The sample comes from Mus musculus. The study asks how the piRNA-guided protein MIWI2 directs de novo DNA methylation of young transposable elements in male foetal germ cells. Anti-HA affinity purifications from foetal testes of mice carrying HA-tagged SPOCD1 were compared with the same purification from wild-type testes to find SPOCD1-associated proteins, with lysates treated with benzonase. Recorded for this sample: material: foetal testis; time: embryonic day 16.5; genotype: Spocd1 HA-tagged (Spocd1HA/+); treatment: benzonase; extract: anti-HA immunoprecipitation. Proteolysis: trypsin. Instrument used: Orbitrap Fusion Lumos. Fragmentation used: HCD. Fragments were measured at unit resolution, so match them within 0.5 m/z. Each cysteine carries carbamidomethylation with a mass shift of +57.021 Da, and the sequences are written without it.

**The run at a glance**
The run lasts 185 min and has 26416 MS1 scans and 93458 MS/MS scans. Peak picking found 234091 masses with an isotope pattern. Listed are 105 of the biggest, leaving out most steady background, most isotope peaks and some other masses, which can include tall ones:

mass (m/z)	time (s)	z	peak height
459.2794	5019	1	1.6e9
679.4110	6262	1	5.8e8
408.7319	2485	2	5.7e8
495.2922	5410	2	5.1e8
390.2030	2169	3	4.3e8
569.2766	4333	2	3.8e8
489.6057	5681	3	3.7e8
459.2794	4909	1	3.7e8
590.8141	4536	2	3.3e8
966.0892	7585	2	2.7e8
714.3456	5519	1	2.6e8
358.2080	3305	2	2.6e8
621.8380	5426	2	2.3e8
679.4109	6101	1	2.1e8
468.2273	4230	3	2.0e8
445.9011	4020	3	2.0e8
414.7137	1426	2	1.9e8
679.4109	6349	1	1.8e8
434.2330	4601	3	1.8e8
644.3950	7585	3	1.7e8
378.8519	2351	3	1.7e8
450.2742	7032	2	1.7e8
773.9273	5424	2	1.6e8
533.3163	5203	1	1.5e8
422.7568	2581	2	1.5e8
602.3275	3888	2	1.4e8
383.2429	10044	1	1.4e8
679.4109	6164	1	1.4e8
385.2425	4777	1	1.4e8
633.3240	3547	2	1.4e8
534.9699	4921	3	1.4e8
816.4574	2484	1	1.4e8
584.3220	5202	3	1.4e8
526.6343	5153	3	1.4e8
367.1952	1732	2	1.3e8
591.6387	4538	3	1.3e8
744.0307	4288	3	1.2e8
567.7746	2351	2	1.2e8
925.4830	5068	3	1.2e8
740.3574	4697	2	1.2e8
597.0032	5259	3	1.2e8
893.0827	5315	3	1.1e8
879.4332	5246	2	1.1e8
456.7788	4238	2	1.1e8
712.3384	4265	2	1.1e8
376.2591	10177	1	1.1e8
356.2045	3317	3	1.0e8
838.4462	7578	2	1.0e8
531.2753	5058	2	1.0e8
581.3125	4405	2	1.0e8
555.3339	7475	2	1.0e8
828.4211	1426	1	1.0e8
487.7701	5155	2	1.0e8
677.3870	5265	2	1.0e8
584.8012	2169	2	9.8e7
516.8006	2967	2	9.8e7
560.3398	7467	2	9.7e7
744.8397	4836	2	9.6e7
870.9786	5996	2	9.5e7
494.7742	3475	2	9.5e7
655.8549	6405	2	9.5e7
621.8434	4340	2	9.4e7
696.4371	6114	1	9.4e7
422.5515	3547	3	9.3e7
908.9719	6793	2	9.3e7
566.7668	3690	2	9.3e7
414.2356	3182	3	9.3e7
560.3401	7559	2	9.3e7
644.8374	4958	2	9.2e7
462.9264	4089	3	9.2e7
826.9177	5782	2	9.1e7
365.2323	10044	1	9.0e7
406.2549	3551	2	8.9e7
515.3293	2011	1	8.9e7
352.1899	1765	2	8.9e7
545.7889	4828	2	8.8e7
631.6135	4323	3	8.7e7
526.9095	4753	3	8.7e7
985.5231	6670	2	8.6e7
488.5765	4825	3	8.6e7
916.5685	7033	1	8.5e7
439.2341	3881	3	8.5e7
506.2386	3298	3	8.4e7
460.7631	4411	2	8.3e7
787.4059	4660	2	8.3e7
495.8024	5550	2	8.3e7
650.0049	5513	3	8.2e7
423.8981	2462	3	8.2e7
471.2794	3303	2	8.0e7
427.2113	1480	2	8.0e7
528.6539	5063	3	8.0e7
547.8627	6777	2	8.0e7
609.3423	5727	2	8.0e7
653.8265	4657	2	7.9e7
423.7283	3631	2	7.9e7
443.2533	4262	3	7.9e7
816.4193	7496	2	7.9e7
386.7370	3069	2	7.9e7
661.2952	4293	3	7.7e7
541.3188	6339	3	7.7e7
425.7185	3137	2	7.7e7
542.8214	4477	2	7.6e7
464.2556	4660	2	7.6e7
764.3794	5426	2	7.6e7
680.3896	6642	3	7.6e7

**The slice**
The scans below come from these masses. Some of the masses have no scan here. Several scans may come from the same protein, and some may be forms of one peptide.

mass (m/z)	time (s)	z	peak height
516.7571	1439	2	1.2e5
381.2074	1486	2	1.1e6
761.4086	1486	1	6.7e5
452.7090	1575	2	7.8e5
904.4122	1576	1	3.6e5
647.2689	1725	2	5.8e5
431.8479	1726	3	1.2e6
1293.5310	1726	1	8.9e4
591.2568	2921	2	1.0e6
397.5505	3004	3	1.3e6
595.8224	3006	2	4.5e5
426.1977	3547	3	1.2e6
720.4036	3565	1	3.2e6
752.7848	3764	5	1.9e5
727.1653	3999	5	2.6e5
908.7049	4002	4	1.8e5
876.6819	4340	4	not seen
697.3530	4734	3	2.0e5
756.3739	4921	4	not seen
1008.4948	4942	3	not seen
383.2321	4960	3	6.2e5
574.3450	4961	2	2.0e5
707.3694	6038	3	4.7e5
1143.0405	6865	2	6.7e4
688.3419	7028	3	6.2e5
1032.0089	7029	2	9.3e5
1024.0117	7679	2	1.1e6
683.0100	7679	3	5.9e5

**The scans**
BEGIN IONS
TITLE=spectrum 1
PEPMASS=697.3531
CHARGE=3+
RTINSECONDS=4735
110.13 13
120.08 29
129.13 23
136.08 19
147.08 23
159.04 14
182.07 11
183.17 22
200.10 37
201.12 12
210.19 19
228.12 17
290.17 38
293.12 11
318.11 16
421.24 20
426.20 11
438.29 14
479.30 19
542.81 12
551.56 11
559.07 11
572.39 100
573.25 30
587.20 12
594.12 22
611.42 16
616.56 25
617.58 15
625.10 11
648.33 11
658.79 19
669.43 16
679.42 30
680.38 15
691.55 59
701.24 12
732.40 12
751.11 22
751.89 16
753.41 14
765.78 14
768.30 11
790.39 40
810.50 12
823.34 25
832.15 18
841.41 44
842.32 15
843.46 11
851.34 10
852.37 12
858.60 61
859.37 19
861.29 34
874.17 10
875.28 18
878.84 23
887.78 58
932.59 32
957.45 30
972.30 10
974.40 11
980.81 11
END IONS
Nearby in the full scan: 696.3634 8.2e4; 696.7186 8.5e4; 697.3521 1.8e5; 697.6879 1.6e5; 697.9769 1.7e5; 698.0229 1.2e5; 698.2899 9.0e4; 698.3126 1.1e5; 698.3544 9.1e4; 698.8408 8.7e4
Top hit: QVFPLFHHQDPGDPGTGIK
ID confidence: almost certain
Protein: Nonsense-mediated mRNA decay factor SMG8 (Smg8, Q8VE18)
Annotation: y1 (147.08), y6 (572.39), y9 (841.41), y9(2+) (421.24), y11(2+) (542.81), y12(2+) (611.42), y14(2+) (753.41), y16(2+) (858.60), b2 (228.12), b6 (732.40), b16(2+) (887.78), y1-H2O (129.13), y7-H2O (669.43), b7-H2O (851.34), b7-NH3 (852.37), a2 (200.10), prec-H2O(3+) (691.55), immonium H (110.13), immonium F (120.08), y6 iso1 (573.25), y9 iso1 (842.32)

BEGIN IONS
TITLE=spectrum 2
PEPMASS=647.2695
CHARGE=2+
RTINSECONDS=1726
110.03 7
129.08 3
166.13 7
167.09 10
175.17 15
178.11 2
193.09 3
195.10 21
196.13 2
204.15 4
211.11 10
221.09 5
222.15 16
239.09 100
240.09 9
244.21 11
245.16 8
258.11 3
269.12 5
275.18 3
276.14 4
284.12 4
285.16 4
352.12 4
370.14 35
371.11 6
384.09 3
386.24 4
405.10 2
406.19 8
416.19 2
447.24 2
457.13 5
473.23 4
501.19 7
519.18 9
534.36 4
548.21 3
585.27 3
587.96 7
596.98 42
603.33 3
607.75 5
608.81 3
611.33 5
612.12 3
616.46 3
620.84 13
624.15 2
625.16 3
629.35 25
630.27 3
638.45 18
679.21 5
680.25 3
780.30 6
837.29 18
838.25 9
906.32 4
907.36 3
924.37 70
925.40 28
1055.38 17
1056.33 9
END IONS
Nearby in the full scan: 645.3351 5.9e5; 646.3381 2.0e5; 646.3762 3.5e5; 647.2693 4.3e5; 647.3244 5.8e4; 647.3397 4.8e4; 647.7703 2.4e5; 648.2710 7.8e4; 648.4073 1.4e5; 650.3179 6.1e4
Top hit: THMSGTCTQDR
ID confidence: almost certain
Protein: Zinc finger CCHC domain-containing protein 3 (Zcchc3, Q8BPK2)
Annotation: y1 (175.17), y4 (519.18), y5 (679.21), y6 (780.30), y7 (837.29), y8 (924.37), y9 (1055.38), y10(2+) (596.98), b2 (239.09), b3 (370.14), b4 (457.13), y4-H2O (501.19), y8-H2O (906.32), b2-H2O (221.09), b3-H2O (352.12), a2 (211.11), prec-H2O(2+) (638.45), immonium H (110.03), b3 iso1 (371.11), y5 iso1 (680.25), y7 iso1 (838.25), y8 iso1 (925.40), y9 iso1 (1056.33)

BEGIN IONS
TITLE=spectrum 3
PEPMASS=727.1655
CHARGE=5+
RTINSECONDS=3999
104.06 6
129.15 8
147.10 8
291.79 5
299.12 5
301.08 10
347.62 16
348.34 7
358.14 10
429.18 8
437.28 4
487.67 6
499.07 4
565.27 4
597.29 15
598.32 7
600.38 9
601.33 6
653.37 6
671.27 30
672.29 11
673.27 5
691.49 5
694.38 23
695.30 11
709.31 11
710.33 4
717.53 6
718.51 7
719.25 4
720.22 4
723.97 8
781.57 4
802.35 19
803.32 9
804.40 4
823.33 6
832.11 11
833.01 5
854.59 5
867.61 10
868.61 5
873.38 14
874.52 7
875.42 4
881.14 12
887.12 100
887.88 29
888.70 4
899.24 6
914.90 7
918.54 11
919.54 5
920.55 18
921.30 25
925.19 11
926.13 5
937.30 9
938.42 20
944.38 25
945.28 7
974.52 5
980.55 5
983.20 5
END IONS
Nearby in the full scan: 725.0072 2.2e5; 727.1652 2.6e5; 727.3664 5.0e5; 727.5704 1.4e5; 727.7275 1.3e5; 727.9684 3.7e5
Top hit: KAEVTAAMATPARPGTTEDATERPLQDEPPAAGPGK
ID confidence: almost certain
Protein: Zinc finger CCHC domain-containing protein 3 (Zcchc3, Q8BPK2)
Annotation: y1 (147.10), y4 (358.14), y5 (429.18), y7 (597.29), y7(2+) (299.12), y8 (694.38), y8(2+) (347.62), y9 (823.33), y10 (938.42), y16(2+) (832.11), y17(2+) (867.61), y18(2+) (925.19), y26(3+) (887.12), y27(3+) (920.55), y28(3+) (944.38), b6 (600.38), b7 (671.27), b8 (802.35), b9 (873.38), b9(2+) (437.28), b10 (974.52), b10(2+) (487.67), b27(3+) (937.30), y10-NH3 (921.30), b7-H2O (653.37), y3 or a3 (301.08), immonium M (104.06), y7 iso1 (598.32), b7 iso1 (672.29), y8 iso1 (695.30), b8 iso1 (803.32), b9 iso1 (874.52)

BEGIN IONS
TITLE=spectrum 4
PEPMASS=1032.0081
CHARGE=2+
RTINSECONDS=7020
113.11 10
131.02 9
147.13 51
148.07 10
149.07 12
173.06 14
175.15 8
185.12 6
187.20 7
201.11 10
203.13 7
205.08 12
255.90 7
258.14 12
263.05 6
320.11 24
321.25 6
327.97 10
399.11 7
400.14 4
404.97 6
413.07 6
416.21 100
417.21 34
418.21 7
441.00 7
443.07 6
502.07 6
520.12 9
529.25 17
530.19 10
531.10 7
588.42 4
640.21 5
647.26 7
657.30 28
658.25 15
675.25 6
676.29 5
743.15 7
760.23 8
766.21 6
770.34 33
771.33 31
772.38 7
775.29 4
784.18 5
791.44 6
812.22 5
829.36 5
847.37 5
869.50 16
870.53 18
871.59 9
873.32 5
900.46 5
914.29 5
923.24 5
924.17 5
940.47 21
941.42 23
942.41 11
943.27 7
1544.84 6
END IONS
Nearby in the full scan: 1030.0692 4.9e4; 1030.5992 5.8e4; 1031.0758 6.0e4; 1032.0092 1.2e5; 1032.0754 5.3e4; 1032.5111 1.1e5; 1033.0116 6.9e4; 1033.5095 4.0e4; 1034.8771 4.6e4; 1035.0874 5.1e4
Top hit: SIGM[Oxidation]DPDDIYAVIQIPGSR
ID confidence: almost certain
Protein: Zinc finger CCHC domain-containing protein 3 (Zcchc3, Q8BPK2)
Annotation: y1 (175.15), y4 (416.21), y5 (529.25), y6 (657.30), y7 (770.34), y8 (869.50), y9 (940.47), b2 (201.11), b3 (258.14), b5 (520.12), b8 (847.37), y4-NH3 (399.11), y6-NH3 (640.21), b5-H2O (502.07), b8-H2O (829.36), a2 (173.06), y4 iso1 (417.21), y6 iso1 (658.25)

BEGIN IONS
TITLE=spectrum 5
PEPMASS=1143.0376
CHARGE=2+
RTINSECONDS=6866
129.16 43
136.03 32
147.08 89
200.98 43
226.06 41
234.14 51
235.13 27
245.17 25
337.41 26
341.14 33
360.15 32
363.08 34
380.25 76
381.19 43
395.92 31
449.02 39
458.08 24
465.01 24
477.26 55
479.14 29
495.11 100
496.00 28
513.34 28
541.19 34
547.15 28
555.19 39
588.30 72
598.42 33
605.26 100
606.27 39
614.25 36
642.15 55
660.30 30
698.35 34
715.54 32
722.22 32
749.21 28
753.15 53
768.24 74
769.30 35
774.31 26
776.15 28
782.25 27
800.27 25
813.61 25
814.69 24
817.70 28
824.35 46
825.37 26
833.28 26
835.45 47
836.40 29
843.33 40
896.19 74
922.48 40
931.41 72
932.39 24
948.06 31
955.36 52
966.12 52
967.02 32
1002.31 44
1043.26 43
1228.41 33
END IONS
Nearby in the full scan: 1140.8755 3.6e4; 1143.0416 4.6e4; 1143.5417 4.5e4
Top hit: AEPGPQDFSLLQAYYNQESK
ID confidence: almost certain
Protein: Nonsense-mediated mRNA decay factor SMG8 (Smg8, Q8VE18)
Annotation: y1 (147.08), y2 (234.14), y3 (363.08), y5 (605.26), y6 (768.24), y7 (931.41), y8 (1002.31), y16(2+) (966.12), y18(2+) (1043.26), b2 (200.98), y1-H2O (129.16), b8-H2O (824.35), immonium Y (136.03), y5 iso1 (606.27), y6 iso1 (769.30), y7 iso1 (932.39)

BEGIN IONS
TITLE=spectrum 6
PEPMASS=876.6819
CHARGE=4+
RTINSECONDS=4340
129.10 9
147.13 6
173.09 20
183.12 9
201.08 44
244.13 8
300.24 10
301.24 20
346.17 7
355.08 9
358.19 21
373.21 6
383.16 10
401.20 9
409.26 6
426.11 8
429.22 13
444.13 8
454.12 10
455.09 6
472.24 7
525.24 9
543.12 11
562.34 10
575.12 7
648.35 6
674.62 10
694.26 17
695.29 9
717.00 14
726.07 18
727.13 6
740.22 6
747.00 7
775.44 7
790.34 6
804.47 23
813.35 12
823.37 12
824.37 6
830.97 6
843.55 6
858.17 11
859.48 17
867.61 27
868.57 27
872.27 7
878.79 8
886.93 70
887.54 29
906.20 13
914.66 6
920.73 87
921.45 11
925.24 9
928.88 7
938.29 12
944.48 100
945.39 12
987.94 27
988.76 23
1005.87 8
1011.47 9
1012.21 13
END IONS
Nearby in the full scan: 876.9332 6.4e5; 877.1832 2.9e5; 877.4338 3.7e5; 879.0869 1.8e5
Compared with scan 3, this peptide measures about 128.09 Da lighter. The peaks in common include scan 3's y5, y8, y9, y17(2+), y18(2+), y26(3+), y27(3+) and y28(3+). Moved by the same mass: that scan's b6 to 472.24 (b5 here), b7 to 543.12 (b6 here).
Top hit: AEVTAAMATPARPGTTEDATERPLQDEPPAAGPGK
ID confidence: almost certain
Protein: Zinc finger CCHC domain-containing protein 3 (Zcchc3, Q8BPK2)
Annotation: y1 (147.13), y3 (301.24), y4 (358.19), y5 (429.22), y8 (694.26), y9 (823.37), y14(2+) (717.00), y17(2+) (867.61), y18(2+) (925.24), y26(3+) (886.93), y27(3+) (920.73), y28(3+) (944.48), y29(3+) (987.94), y30(3+) (1011.47), b2 (201.08), b3 (300.24), b4 (401.20), b5 (472.24), b6 (543.12), y1-H2O (129.10), b2-H2O (183.12), b4-H2O (383.16), b5-H2O (454.12), b6-H2O (525.24), a2 (173.09), b19(2+) or y10-NH3 (921.45), y10 or y28-H2O(3+) (938.29), prec-H2O(4+) (872.27), y8 iso1 (695.29), y9 iso1 (824.37)

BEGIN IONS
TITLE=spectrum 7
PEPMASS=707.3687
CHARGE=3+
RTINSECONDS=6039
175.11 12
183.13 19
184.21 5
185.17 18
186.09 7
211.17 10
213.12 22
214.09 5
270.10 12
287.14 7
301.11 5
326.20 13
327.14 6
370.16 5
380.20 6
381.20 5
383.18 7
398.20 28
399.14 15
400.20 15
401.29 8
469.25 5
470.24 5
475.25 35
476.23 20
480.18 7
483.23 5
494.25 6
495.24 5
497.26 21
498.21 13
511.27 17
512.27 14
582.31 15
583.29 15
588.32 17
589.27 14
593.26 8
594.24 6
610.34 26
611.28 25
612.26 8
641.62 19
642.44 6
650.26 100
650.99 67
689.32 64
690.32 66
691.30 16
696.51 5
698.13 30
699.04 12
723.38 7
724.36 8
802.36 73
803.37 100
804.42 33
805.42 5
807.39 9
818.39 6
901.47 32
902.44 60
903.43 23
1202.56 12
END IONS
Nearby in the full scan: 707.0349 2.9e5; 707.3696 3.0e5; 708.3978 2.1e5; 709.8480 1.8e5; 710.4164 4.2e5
Top hit: unidentified

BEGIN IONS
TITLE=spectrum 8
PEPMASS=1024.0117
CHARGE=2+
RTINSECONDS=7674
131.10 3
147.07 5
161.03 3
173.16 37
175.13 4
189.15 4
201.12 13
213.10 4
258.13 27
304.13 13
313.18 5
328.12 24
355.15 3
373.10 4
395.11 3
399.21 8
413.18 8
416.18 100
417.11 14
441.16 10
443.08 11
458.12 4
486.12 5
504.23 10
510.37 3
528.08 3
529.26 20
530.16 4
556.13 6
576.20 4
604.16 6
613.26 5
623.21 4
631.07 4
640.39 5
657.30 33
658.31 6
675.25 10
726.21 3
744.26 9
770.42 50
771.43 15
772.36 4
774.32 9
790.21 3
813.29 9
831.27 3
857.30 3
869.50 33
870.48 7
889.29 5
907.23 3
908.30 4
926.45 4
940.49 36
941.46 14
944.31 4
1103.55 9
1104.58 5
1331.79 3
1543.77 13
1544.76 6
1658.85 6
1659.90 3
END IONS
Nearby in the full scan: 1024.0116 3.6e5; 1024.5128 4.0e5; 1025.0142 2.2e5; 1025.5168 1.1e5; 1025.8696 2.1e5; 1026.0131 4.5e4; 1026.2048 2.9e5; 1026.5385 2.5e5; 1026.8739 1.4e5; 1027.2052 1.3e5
Relative to scan 4, the neutral mass is about 15.99 Da lighter. The peaks in common include that scan's b3, y1, y4, y5, y6, y7, y8 and y9. Shifted by that mass: that scan's b5 to 504.23, b8 to 831.27.
Top hit: SIGMDPDDIYAVIQIPGSR
ID confidence: almost certain
Protein: Zinc finger CCHC domain-containing protein 3 (Zcchc3, Q8BPK2)
Annotation: y1 (175.13), y4 (416.18), y5 (529.26), y6 (657.30), y7 (770.42), y8 (869.50), y9 (940.49), y10 (1103.55), y12 (1331.79), y14 (1543.77), y15 (1658.85), b2 (201.12), b3 (258.13), b5 (504.23), b8 (831.27), b9 (944.31), y4-NH3 (399.21), y6-NH3 (640.39), b5-H2O (486.12), b8-H2O (813.29), b9-H2O (926.45), a2 (173.16), y4 iso1 (417.11), y5 iso1 (530.16), y6 iso1 (658.31), y7 iso1 (771.43), y8 iso1 (870.48), y9 iso1 (941.46), y10 iso1 (1104.58), y14 iso1 (1544.76), y15 iso1 (1659.90)

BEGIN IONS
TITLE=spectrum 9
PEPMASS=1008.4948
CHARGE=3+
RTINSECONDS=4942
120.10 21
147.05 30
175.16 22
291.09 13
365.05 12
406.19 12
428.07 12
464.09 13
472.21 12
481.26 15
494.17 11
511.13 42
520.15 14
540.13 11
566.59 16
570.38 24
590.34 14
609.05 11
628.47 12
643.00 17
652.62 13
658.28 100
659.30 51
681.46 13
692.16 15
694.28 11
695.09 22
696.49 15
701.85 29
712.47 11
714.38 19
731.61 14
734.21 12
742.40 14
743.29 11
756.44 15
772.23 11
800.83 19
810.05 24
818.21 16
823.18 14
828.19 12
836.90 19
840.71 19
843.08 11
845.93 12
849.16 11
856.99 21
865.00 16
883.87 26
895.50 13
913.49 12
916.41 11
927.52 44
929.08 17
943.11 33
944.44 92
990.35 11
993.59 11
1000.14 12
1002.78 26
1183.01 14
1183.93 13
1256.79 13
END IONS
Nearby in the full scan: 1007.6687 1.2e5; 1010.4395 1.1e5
Top hit: RRDETGSGASGGLGSPGGLATPNPGDFPPAAR at M+1
ID confidence: highly likely
Alternatives: RRDETGSGASGGLGSPGGLATPN[Deamidated]PGDFPPAAR, less likely
Protein: Zinc finger CCHC domain-containing protein 3 (Zcchc3, Q8BPK2)
Annotation for the leading candidate: y1 (175.16), y5 (511.13), y9 (927.52), y14(2+) (712.47), y17(2+) (818.21), b3 (428.07), b15(2+) (695.09), b17(2+) (772.23), b18(2+) (800.83), b19(2+) (856.99), b21(2+) (943.11), b27(2+) (1256.79), b4-NH3 (540.13), y6 or b5 (658.28), y27(2+) or b26(2+) (1183.01), immonium F (120.10)

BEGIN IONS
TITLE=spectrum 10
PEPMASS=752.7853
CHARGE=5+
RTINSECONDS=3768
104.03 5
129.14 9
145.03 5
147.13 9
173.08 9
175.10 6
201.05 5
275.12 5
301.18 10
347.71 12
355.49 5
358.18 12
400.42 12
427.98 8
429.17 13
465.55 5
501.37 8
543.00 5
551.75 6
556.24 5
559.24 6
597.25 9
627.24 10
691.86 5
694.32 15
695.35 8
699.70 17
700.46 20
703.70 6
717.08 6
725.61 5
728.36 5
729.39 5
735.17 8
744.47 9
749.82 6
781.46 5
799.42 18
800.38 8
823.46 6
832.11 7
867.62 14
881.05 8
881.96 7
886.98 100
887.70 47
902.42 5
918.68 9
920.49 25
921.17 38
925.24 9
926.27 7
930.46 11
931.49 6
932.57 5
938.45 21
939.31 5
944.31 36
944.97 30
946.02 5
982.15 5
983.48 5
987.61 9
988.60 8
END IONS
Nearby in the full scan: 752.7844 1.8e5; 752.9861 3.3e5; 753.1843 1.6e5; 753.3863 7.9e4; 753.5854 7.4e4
Relative to scan 3, this peptide measures about 128.10 Da heavier. The peaks in common include scan 3's y8, y8(2+), y9, y10, y17(2+), y18(2+), y26(3+) and y28(3+). Moved by the same mass, divided by the ion's charge: scan 3's b6 to 728.36 (b7 here), b7 to 799.42 (b8 here), b8 to 930.46 (b9 here), b9(2+) to 501.37 (b10(2+) here), b10(2+) to 551.75 (b11(2+) here).
Top hit: KKAEVTAAMATPARPGTTEDATERPLQDEPPAAGPGK
ID confidence: almost certain
Protein: Zinc finger CCHC domain-containing protein 3 (Zcchc3, Q8BPK2)
Annotation: y1 (147.13), y3 (301.18), y4 (358.18), y5 (429.17), y7 (597.25), y8 (694.32), y8(2+) (347.71), y9 (823.46), y10 (938.45), y17(2+) (867.62), y18(2+) (925.24), y26(3+) (886.98), y28(3+) (944.31), b5 (556.24), b7 (728.36), b8 (799.42), b8(2+) (400.42), b9 (930.46), b10(2+) (501.37), b11(2+) (551.75), b10-H2O (983.48), a9 (902.42), b2(2+) or y1-H2O (129.14), y27(3+) or y10-H2O (920.49), immonium M (104.03), y8 iso1 (695.35), b8 iso1 (800.38), b9 iso1 (931.49), y10 iso1 (939.31)

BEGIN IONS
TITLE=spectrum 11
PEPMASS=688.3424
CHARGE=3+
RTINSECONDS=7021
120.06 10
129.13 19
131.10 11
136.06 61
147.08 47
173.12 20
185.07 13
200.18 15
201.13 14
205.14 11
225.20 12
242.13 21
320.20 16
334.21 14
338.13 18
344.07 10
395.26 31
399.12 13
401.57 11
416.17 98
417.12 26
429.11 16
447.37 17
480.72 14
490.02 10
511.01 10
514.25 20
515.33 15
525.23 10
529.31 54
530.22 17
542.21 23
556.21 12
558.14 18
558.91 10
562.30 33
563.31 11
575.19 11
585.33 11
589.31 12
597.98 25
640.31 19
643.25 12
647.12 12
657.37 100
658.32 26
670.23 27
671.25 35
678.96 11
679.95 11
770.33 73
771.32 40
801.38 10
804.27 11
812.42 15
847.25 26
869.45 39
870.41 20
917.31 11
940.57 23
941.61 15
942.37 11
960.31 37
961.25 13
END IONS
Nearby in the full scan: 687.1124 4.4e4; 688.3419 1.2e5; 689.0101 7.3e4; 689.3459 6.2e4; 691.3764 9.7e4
Same neutral mass as scan 4, at another charge and at about the same time. Recurring here: that scan's b8, y4, y5, y6, y7, y8 and y9.
Top hit: SIGM[Oxidation]DPDDIYAVIQIPGSR
ID confidence: almost certain
Protein: Zinc finger CCHC domain-containing protein 3 (Zcchc3, Q8BPK2)
Annotation: y4 (416.17), y5 (529.31), y6 (657.37), y7 (770.33), y8 (869.45), y9 (940.57), b8 (847.25), b9 (960.31), b9(2+) (480.72), b10(2+) (562.30), b11(2+) (597.98), y4-NH3 (399.12), y6-NH3 (640.31), a2 (173.12), immonium Y (136.06), y4 iso1 (417.12), y5 iso1 (530.22), y6 iso1 (658.32), y7 iso1 (771.32), y8 iso1 (870.41), y9 iso1 (941.61), b9 iso1 (961.25)

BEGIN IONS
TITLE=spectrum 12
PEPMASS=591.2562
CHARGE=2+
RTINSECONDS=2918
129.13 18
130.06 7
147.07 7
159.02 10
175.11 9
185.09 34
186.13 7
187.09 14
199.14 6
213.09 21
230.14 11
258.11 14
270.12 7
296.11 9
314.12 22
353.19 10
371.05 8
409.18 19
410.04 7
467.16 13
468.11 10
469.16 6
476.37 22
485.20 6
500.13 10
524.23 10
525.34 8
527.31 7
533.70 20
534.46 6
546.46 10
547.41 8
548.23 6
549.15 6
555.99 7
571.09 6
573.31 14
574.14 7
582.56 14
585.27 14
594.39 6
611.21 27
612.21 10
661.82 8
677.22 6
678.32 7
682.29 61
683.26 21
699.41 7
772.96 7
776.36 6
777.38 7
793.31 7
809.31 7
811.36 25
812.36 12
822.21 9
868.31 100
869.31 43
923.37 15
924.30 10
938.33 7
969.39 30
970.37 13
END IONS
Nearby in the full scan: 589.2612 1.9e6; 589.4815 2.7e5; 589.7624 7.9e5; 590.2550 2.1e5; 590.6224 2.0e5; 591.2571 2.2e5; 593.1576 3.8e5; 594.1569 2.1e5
Top hit: DPTGEASDAYR
ID confidence: almost certain
Protein: Zinc finger CCHC domain-containing protein 3 (Zcchc3, Q8BPK2)
Annotation: y1 (175.11), y3 (409.18), y4 (524.23), y5 (611.21), y6 (682.29), y7 (811.36), y8 (868.31), y9 (969.39), y9(2+) (485.20), y10(2+) (533.70), b2 (213.09), b3 (314.12), b4 (371.05), b5 (500.13), b6 (571.09), y7-H2O (793.31), y9-H2O(2+) (476.37), b3-H2O (296.11), b4-H2O (353.19), a2 (185.09), y3 iso1 (410.04), y5 iso1 (612.21), y6 iso1 (683.26), y7 iso1 (812.36), y8 iso1 (869.31), y9 iso1 (970.37)

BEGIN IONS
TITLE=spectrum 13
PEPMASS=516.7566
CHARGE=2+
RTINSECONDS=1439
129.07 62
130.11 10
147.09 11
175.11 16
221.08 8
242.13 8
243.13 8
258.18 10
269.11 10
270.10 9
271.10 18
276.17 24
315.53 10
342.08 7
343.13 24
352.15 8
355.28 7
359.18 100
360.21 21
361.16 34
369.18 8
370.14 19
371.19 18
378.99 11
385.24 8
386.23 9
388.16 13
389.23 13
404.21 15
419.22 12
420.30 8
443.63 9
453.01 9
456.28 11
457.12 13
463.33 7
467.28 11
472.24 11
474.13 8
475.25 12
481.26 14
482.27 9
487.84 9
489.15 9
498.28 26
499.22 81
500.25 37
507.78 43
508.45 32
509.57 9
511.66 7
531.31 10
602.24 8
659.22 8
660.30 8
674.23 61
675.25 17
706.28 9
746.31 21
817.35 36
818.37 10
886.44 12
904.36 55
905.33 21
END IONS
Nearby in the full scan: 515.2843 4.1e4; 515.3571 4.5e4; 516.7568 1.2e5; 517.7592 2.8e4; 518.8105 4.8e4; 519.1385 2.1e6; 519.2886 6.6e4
Top hit: KSASGAGDPSR
ID confidence: almost certain
Protein: Zinc finger CCHC domain-containing protein 3 (Zcchc3, Q8BPK2)
Annotation: y1 (175.11), y3 (359.18), y4 (474.13), y5 (531.31), y6 (602.24), y7 (659.22), y8 (746.31), y9 (817.35), y10 (904.36), b8 (674.23), y3-NH3 (342.08), b3-H2O (269.11), prec-H2O(2+) (507.78), y3 iso1 (360.21), b8 iso1 (675.25), y9 iso1 (818.37), y10 iso1 (905.33)

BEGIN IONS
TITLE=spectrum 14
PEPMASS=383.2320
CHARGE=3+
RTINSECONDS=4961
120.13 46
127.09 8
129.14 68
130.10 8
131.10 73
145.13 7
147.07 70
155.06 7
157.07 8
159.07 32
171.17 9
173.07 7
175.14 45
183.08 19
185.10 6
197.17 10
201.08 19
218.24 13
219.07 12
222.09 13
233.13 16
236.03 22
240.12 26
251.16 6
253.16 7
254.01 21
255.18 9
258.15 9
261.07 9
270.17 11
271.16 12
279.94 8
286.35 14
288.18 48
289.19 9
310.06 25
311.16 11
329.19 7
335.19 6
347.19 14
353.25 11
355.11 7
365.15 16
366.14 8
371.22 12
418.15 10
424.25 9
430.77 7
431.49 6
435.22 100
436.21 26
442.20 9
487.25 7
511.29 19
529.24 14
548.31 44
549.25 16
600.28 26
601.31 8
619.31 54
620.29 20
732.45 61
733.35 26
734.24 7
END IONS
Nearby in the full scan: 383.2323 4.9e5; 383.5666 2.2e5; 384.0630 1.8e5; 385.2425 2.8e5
Top hit: SAEKLALFLR
ID confidence: almost certain
Protein: Zinc finger CCHC domain-containing protein 3 (Zcchc3, Q8BPK2)
Annotation: y1 (175.14), y2 (288.18), y3 (435.22), y3(2+) (218.24), y4 (548.31), y5 (619.31), y6 (732.45), b2 (159.07), b5 (529.24), b6 (600.28), b9(2+) (487.25), y1-H2O (157.07), y2-NH3 (271.16), b5-H2O (511.29), a2 (131.10), y2-H2O or b3-H2O (270.17), immonium F (120.13), y3 iso1 (436.21), y4 iso1 (549.25), b6 iso1 (601.31), y5 iso1 (620.29), y6 iso1 (733.35)

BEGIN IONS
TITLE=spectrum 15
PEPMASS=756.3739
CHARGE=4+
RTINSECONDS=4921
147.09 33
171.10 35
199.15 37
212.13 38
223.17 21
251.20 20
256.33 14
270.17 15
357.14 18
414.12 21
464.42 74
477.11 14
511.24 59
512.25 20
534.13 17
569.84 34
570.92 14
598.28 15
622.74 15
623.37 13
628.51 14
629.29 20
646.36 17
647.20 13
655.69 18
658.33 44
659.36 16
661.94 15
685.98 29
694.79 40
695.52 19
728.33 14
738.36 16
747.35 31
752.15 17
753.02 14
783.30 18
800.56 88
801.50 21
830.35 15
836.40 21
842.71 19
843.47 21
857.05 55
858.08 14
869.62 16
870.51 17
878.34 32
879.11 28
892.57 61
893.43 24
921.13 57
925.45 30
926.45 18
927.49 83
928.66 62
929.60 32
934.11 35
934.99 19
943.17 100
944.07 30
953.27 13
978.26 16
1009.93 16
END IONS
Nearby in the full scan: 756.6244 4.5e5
Top hit: RRDETGSGASGGLGSPGGLATPNPGDFPPAAR
ID confidence: highly likely
Protein: Zinc finger CCHC domain-containing protein 3 (Zcchc3, Q8BPK2)
Annotation: y4 (414.12), y5 (511.24), y5(2+) (256.33), y8 (830.35), y9 (927.49), y9(2+) (464.42), y11(2+) (569.84), b13(2+) (622.74), b15(2+) (694.79), b18(2+) (800.56), b18(3+) (534.13), b19(2+) (857.05), b20(2+) (892.57), b21(2+) (943.17), b21(3+) (629.29), b21-H2O(2+) (934.11), y6 or b5 (658.33), prec-H2O(4+) (752.15), y5 iso1 (512.25), y9 iso1 (928.66)

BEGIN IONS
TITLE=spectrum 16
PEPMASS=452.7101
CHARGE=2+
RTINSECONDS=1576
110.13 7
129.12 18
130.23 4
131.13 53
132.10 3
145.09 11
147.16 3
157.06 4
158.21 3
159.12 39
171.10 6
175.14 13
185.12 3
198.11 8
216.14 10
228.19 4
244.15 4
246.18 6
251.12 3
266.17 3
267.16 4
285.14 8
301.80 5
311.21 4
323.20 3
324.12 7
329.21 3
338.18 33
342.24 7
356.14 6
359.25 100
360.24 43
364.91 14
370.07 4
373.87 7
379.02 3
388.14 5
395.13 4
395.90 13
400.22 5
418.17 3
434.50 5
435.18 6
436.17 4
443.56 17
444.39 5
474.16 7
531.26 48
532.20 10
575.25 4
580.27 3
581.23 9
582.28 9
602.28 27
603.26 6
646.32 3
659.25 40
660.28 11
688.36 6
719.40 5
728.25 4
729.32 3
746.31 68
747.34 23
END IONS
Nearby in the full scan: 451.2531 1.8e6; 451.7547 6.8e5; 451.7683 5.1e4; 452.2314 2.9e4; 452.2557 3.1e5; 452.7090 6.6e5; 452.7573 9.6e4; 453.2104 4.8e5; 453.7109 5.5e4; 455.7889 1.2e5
Against scan 13, the neutral mass is about 128.09 Da lighter. Shared peaks include that scan's y1, y3, y4, y5, y6, y7 and y8.
Top hit: SASGAGDPSR
ID confidence: almost certain
Protein: Zinc finger CCHC domain-containing protein 3 (Zcchc3, Q8BPK2)
Annotation: y1 (175.14), y3 (359.25), y4 (474.16), y5 (531.26), y6 (602.28), y7 (659.25), y8 (746.31), b2 (159.12), b3 (246.18), y1-H2O (157.06), y2-H2O (244.15), y3-NH3 (342.24), y8-H2O (728.25), y8-H2O(2+) (364.91), b3-H2O (228.19), b4-H2O (285.14), b5-H2O (356.14), a2 (131.13), prec-H2O(2+) (443.56), y5 iso1 (532.20), y6 iso1 (603.26), y7 iso1 (660.28), y8 iso1 (747.34)

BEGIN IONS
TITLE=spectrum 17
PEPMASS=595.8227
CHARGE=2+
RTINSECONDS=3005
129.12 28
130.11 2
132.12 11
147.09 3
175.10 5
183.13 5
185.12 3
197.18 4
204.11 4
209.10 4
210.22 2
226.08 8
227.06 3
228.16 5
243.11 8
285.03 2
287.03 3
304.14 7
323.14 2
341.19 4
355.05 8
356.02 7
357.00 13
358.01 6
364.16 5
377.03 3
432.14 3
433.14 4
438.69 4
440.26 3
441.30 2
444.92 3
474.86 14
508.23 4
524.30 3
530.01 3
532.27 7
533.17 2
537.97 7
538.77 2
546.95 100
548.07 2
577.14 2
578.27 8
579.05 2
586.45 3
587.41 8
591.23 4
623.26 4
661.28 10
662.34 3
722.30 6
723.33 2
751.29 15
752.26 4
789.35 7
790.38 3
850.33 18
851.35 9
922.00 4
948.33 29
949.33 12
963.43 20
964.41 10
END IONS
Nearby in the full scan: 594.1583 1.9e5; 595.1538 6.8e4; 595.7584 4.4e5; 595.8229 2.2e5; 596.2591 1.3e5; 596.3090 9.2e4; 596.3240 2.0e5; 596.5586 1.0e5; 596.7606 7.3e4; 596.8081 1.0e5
Top hit: KVIVCNLCGK
ID confidence: almost certain
Protein: Zinc finger CCHC domain-containing protein 3 (Zcchc3, Q8BPK2)
Annotation: y1 (147.09), y2 (204.11), y3 (364.16), y5 (591.23), y6 (751.29), y7 (850.33), y8 (963.43), b2 (228.16), b3 (341.19), b4 (440.26), y1-H2O (129.12), b3-H2O (323.14), y6 iso1 (752.26), y7 iso1 (851.35), y8 iso1 (964.41)

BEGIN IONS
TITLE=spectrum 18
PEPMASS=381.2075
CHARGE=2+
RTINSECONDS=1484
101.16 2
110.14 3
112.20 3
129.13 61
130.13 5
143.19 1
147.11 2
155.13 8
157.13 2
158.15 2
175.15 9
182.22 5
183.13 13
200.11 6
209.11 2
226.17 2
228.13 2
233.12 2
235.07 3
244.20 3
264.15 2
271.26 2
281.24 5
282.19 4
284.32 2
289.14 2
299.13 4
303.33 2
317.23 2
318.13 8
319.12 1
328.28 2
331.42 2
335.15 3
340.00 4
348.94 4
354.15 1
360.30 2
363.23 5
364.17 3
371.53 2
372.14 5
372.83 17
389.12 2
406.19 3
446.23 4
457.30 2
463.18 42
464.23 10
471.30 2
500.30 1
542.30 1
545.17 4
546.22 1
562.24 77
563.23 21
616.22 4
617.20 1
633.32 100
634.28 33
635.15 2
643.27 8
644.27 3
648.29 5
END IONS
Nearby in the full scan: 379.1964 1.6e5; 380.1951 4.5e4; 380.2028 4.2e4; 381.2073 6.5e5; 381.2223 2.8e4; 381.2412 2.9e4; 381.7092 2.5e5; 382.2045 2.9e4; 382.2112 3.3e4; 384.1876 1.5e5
Top hit: KAVGACR
ID confidence: almost certain
Protein: RNA-binding protein FXR1 (Fxr1, Q61584)
Annotation: y1 (175.15), y2 (335.15), y3 (406.19), y4 (463.18), y5 (562.24), y6 (633.32), b2 (200.11), b3 (299.13), y1-H2O (157.13), y1-NH3 (158.15), y2-NH3 (318.13), y3-NH3 (389.12), y4-NH3 (446.23), y6-NH3 (616.22), b2-NH3 (183.13), b3-H2O (281.24), a1 (101.16), a3 (271.26), y4 iso1 (464.23), y5 iso1 (563.23), y6-NH3 iso1 (617.20), y6 iso1 (634.28)

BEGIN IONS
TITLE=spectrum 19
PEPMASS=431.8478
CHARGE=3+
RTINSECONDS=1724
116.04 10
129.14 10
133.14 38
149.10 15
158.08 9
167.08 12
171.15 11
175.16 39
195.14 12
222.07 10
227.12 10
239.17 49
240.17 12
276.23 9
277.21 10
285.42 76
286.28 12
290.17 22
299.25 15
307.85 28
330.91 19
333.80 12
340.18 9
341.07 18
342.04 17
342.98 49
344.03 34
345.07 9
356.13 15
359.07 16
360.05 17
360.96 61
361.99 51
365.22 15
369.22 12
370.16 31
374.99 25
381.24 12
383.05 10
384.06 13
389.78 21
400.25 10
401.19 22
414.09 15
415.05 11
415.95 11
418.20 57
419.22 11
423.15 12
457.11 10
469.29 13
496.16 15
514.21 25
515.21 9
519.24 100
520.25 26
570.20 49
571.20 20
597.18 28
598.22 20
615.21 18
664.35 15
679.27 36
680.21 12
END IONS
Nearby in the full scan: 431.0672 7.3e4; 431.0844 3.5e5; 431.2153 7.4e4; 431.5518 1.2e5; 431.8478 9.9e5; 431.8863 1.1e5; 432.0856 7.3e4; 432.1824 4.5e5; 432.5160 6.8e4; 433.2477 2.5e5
Same neutral mass as scan 2, at another charge and at about the same time. The peaks in common include that scan's b2, b3, b4, y1, y4 and y5.
Top hit: THMSGTCTQDR
ID confidence: almost certain
Protein: Zinc finger CCHC domain-containing protein 3 (Zcchc3, Q8BPK2)
Annotation: y1 (175.16), y2 (290.17), y3 (418.20), y4 (519.24), y5 (679.27), y5(2+) (340.18), b2 (239.17), b3 (370.16), b4 (457.11), b5 (514.21), b6 (615.21), y1-NH3 (158.08), y3-H2O (400.25), y3-NH3 (401.19), b5 iso1 (515.21), y4 iso1 (520.25), y5 iso1 (680.21)

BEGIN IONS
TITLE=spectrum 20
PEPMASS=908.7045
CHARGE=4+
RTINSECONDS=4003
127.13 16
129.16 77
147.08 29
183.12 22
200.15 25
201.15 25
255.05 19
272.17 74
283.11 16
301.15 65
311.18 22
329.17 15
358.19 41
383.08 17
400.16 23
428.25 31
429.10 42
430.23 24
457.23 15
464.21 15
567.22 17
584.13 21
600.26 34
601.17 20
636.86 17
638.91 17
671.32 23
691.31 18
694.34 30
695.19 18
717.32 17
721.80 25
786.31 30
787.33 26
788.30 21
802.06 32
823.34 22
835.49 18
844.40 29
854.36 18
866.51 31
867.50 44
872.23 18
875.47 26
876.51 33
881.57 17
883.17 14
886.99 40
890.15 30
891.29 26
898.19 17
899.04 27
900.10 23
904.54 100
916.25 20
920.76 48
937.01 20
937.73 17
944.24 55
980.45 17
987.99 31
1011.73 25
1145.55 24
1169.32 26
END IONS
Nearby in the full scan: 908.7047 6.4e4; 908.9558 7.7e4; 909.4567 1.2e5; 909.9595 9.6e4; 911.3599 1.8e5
Same neutral mass as scan 3, at another charge and at about the same time. Recurring here: scan 3's y4, y5, y8, y9, y17(2+), y26(3+), y27(3+) and y28(3+).
Top hit: KAEVTAAMATPARPGTTEDATERPLQDEPPAAGPGK
ID confidence: almost certain
Protein: Zinc finger CCHC domain-containing protein 3 (Zcchc3, Q8BPK2)
Annotation: y1 (147.08), y3 (301.15), y4 (358.19), y5 (429.10), y8 (694.34), y9 (823.34), y13(2+) (638.91), y17(2+) (867.50), y26(3+) (886.99), y27(3+) (920.76), y28(3+) (944.24), y29(3+) (987.99), y30(3+) (1011.73), b2 (200.15), b3 (329.17), b4 (428.25), b6 (600.26), b7 (671.32), b21(3+) (691.31), b23(3+) (786.31), b26(3+) (899.04), y1-H2O (129.16), y3-H2O (283.11), b2-NH3 (183.12), b3-H2O (311.18), y19-H2O(2+) or b28(3+) (980.45), prec-H2O(4+) (904.54), y8 iso1 (695.19)

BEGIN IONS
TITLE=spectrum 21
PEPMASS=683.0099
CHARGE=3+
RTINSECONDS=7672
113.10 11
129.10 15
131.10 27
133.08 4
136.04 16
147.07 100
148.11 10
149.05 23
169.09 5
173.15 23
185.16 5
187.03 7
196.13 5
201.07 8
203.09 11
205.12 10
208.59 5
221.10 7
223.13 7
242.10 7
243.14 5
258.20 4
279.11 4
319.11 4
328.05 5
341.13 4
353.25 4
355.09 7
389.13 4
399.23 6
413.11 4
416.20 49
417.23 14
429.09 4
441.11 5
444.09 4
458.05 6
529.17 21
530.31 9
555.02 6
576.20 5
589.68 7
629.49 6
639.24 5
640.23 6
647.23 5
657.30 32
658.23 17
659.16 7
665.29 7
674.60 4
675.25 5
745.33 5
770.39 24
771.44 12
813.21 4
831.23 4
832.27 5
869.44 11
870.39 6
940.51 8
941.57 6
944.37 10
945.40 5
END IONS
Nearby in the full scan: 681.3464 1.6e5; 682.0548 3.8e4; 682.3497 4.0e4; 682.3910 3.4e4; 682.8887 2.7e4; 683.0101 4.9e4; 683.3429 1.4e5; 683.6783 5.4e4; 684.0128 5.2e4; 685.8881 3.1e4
Same neutral mass as scan 8, in a different charge state and at about the same time. The peaks in common include that scan's b8, b9, y4, y5, y6, y7, y8 and y9.
Top hit: SIGMDPDDIYAVIQIPGSR
ID confidence: almost certain
Protein: Zinc finger CCHC domain-containing protein 3 (Zcchc3, Q8BPK2)
Annotation: y3 (319.11), y4 (416.20), y4(2+) (208.59), y5 (529.17), y6 (657.30), y7 (770.39), y8 (869.44), y9 (940.51), b2 (201.07), b3 (258.20), b4 (389.13), b8 (831.23), b9 (944.37), b11(2+) (589.68), b8-H2O (813.21), a2 (173.15), immonium Y (136.04), y4 iso1 (417.23), y5 iso1 (530.31), y6 iso1 (658.23), y7 iso1 (771.44), y8 iso1 (870.39), y9 iso1 (941.57), b9 iso1 (945.40)

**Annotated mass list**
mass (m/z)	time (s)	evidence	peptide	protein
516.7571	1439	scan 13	KSASGAGDPSR	Zcchc3
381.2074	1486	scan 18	KAVGACR	Fxr1
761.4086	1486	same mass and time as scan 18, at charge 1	KAVGACR	Fxr1
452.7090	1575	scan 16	SASGAGDPSR	Zcchc3
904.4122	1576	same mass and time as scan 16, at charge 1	SASGAGDPSR	Zcchc3
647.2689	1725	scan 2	THMSGTCTQDR	Zcchc3
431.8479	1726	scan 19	THMSGTCTQDR	Zcchc3
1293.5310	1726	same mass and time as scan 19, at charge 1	THMSGTCTQDR	Zcchc3
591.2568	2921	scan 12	DPTGEASDAYR	Zcchc3
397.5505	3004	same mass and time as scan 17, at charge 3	KVIVCNLCGK	Zcchc3
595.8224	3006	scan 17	KVIVCNLCGK	Zcchc3
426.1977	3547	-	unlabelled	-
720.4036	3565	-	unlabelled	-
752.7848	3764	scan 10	KKAEVTAAMATPARPGTTEDATERPLQDEPPAAGPGK	Zcchc3
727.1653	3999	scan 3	KAEVTAAMATPARPGTTEDATERPLQDEPPAAGPGK	Zcchc3
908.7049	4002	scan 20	KAEVTAAMATPARPGTTEDATERPLQDEPPAAGPGK	Zcchc3
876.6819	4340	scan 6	AEVTAAMATPARPGTTEDATERPLQDEPPAAGPGK	Zcchc3
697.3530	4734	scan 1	QVFPLFHHQDPGDPGTGIK	Smg8
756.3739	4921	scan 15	RRDETGSGASGGLGSPGGLATPNPGDFPPAAR	Zcchc3
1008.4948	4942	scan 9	RRDETGSGASGGLGSPGGLATPNPGDFPPAAR at M+1	Zcchc3
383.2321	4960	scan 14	SAEKLALFLR	Zcchc3
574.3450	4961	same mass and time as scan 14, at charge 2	SAEKLALFLR	Zcchc3
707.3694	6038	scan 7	unlabelled	-
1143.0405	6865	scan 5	AEPGPQDFSLLQAYYNQESK	Smg8
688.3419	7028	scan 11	SIGM[Oxidation]DPDDIYAVIQIPGSR	Zcchc3
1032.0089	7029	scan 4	SIGM[Oxidation]DPDDIYAVIQIPGSR	Zcchc3
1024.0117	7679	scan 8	SIGMDPDDIYAVIQIPGSR	Zcchc3
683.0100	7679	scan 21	SIGMDPDDIYAVIQIPGSR	Zcchc3

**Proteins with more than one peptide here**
- Scans 1 and 5: 2 peptides of Nonsense-mediated mRNA decay factor SMG8 (Smg8, Q8VE18). These scans cover residues 75-93 and 128-147 of its 991 residues.
- Scans 2, 3, 4, 6, 8, 9, 10, 11, 12, 13, 14, 15, 16, 17, 19, 20 and 21: 11 peptides of Zinc finger CCHC domain-containing protein 3 (Zcchc3, Q8BPK2). These scans cover residues 59-90, 99-109, 111-121, 123-159, 189-207, 215-224, 339-349 and 365-374 of its 400 residues.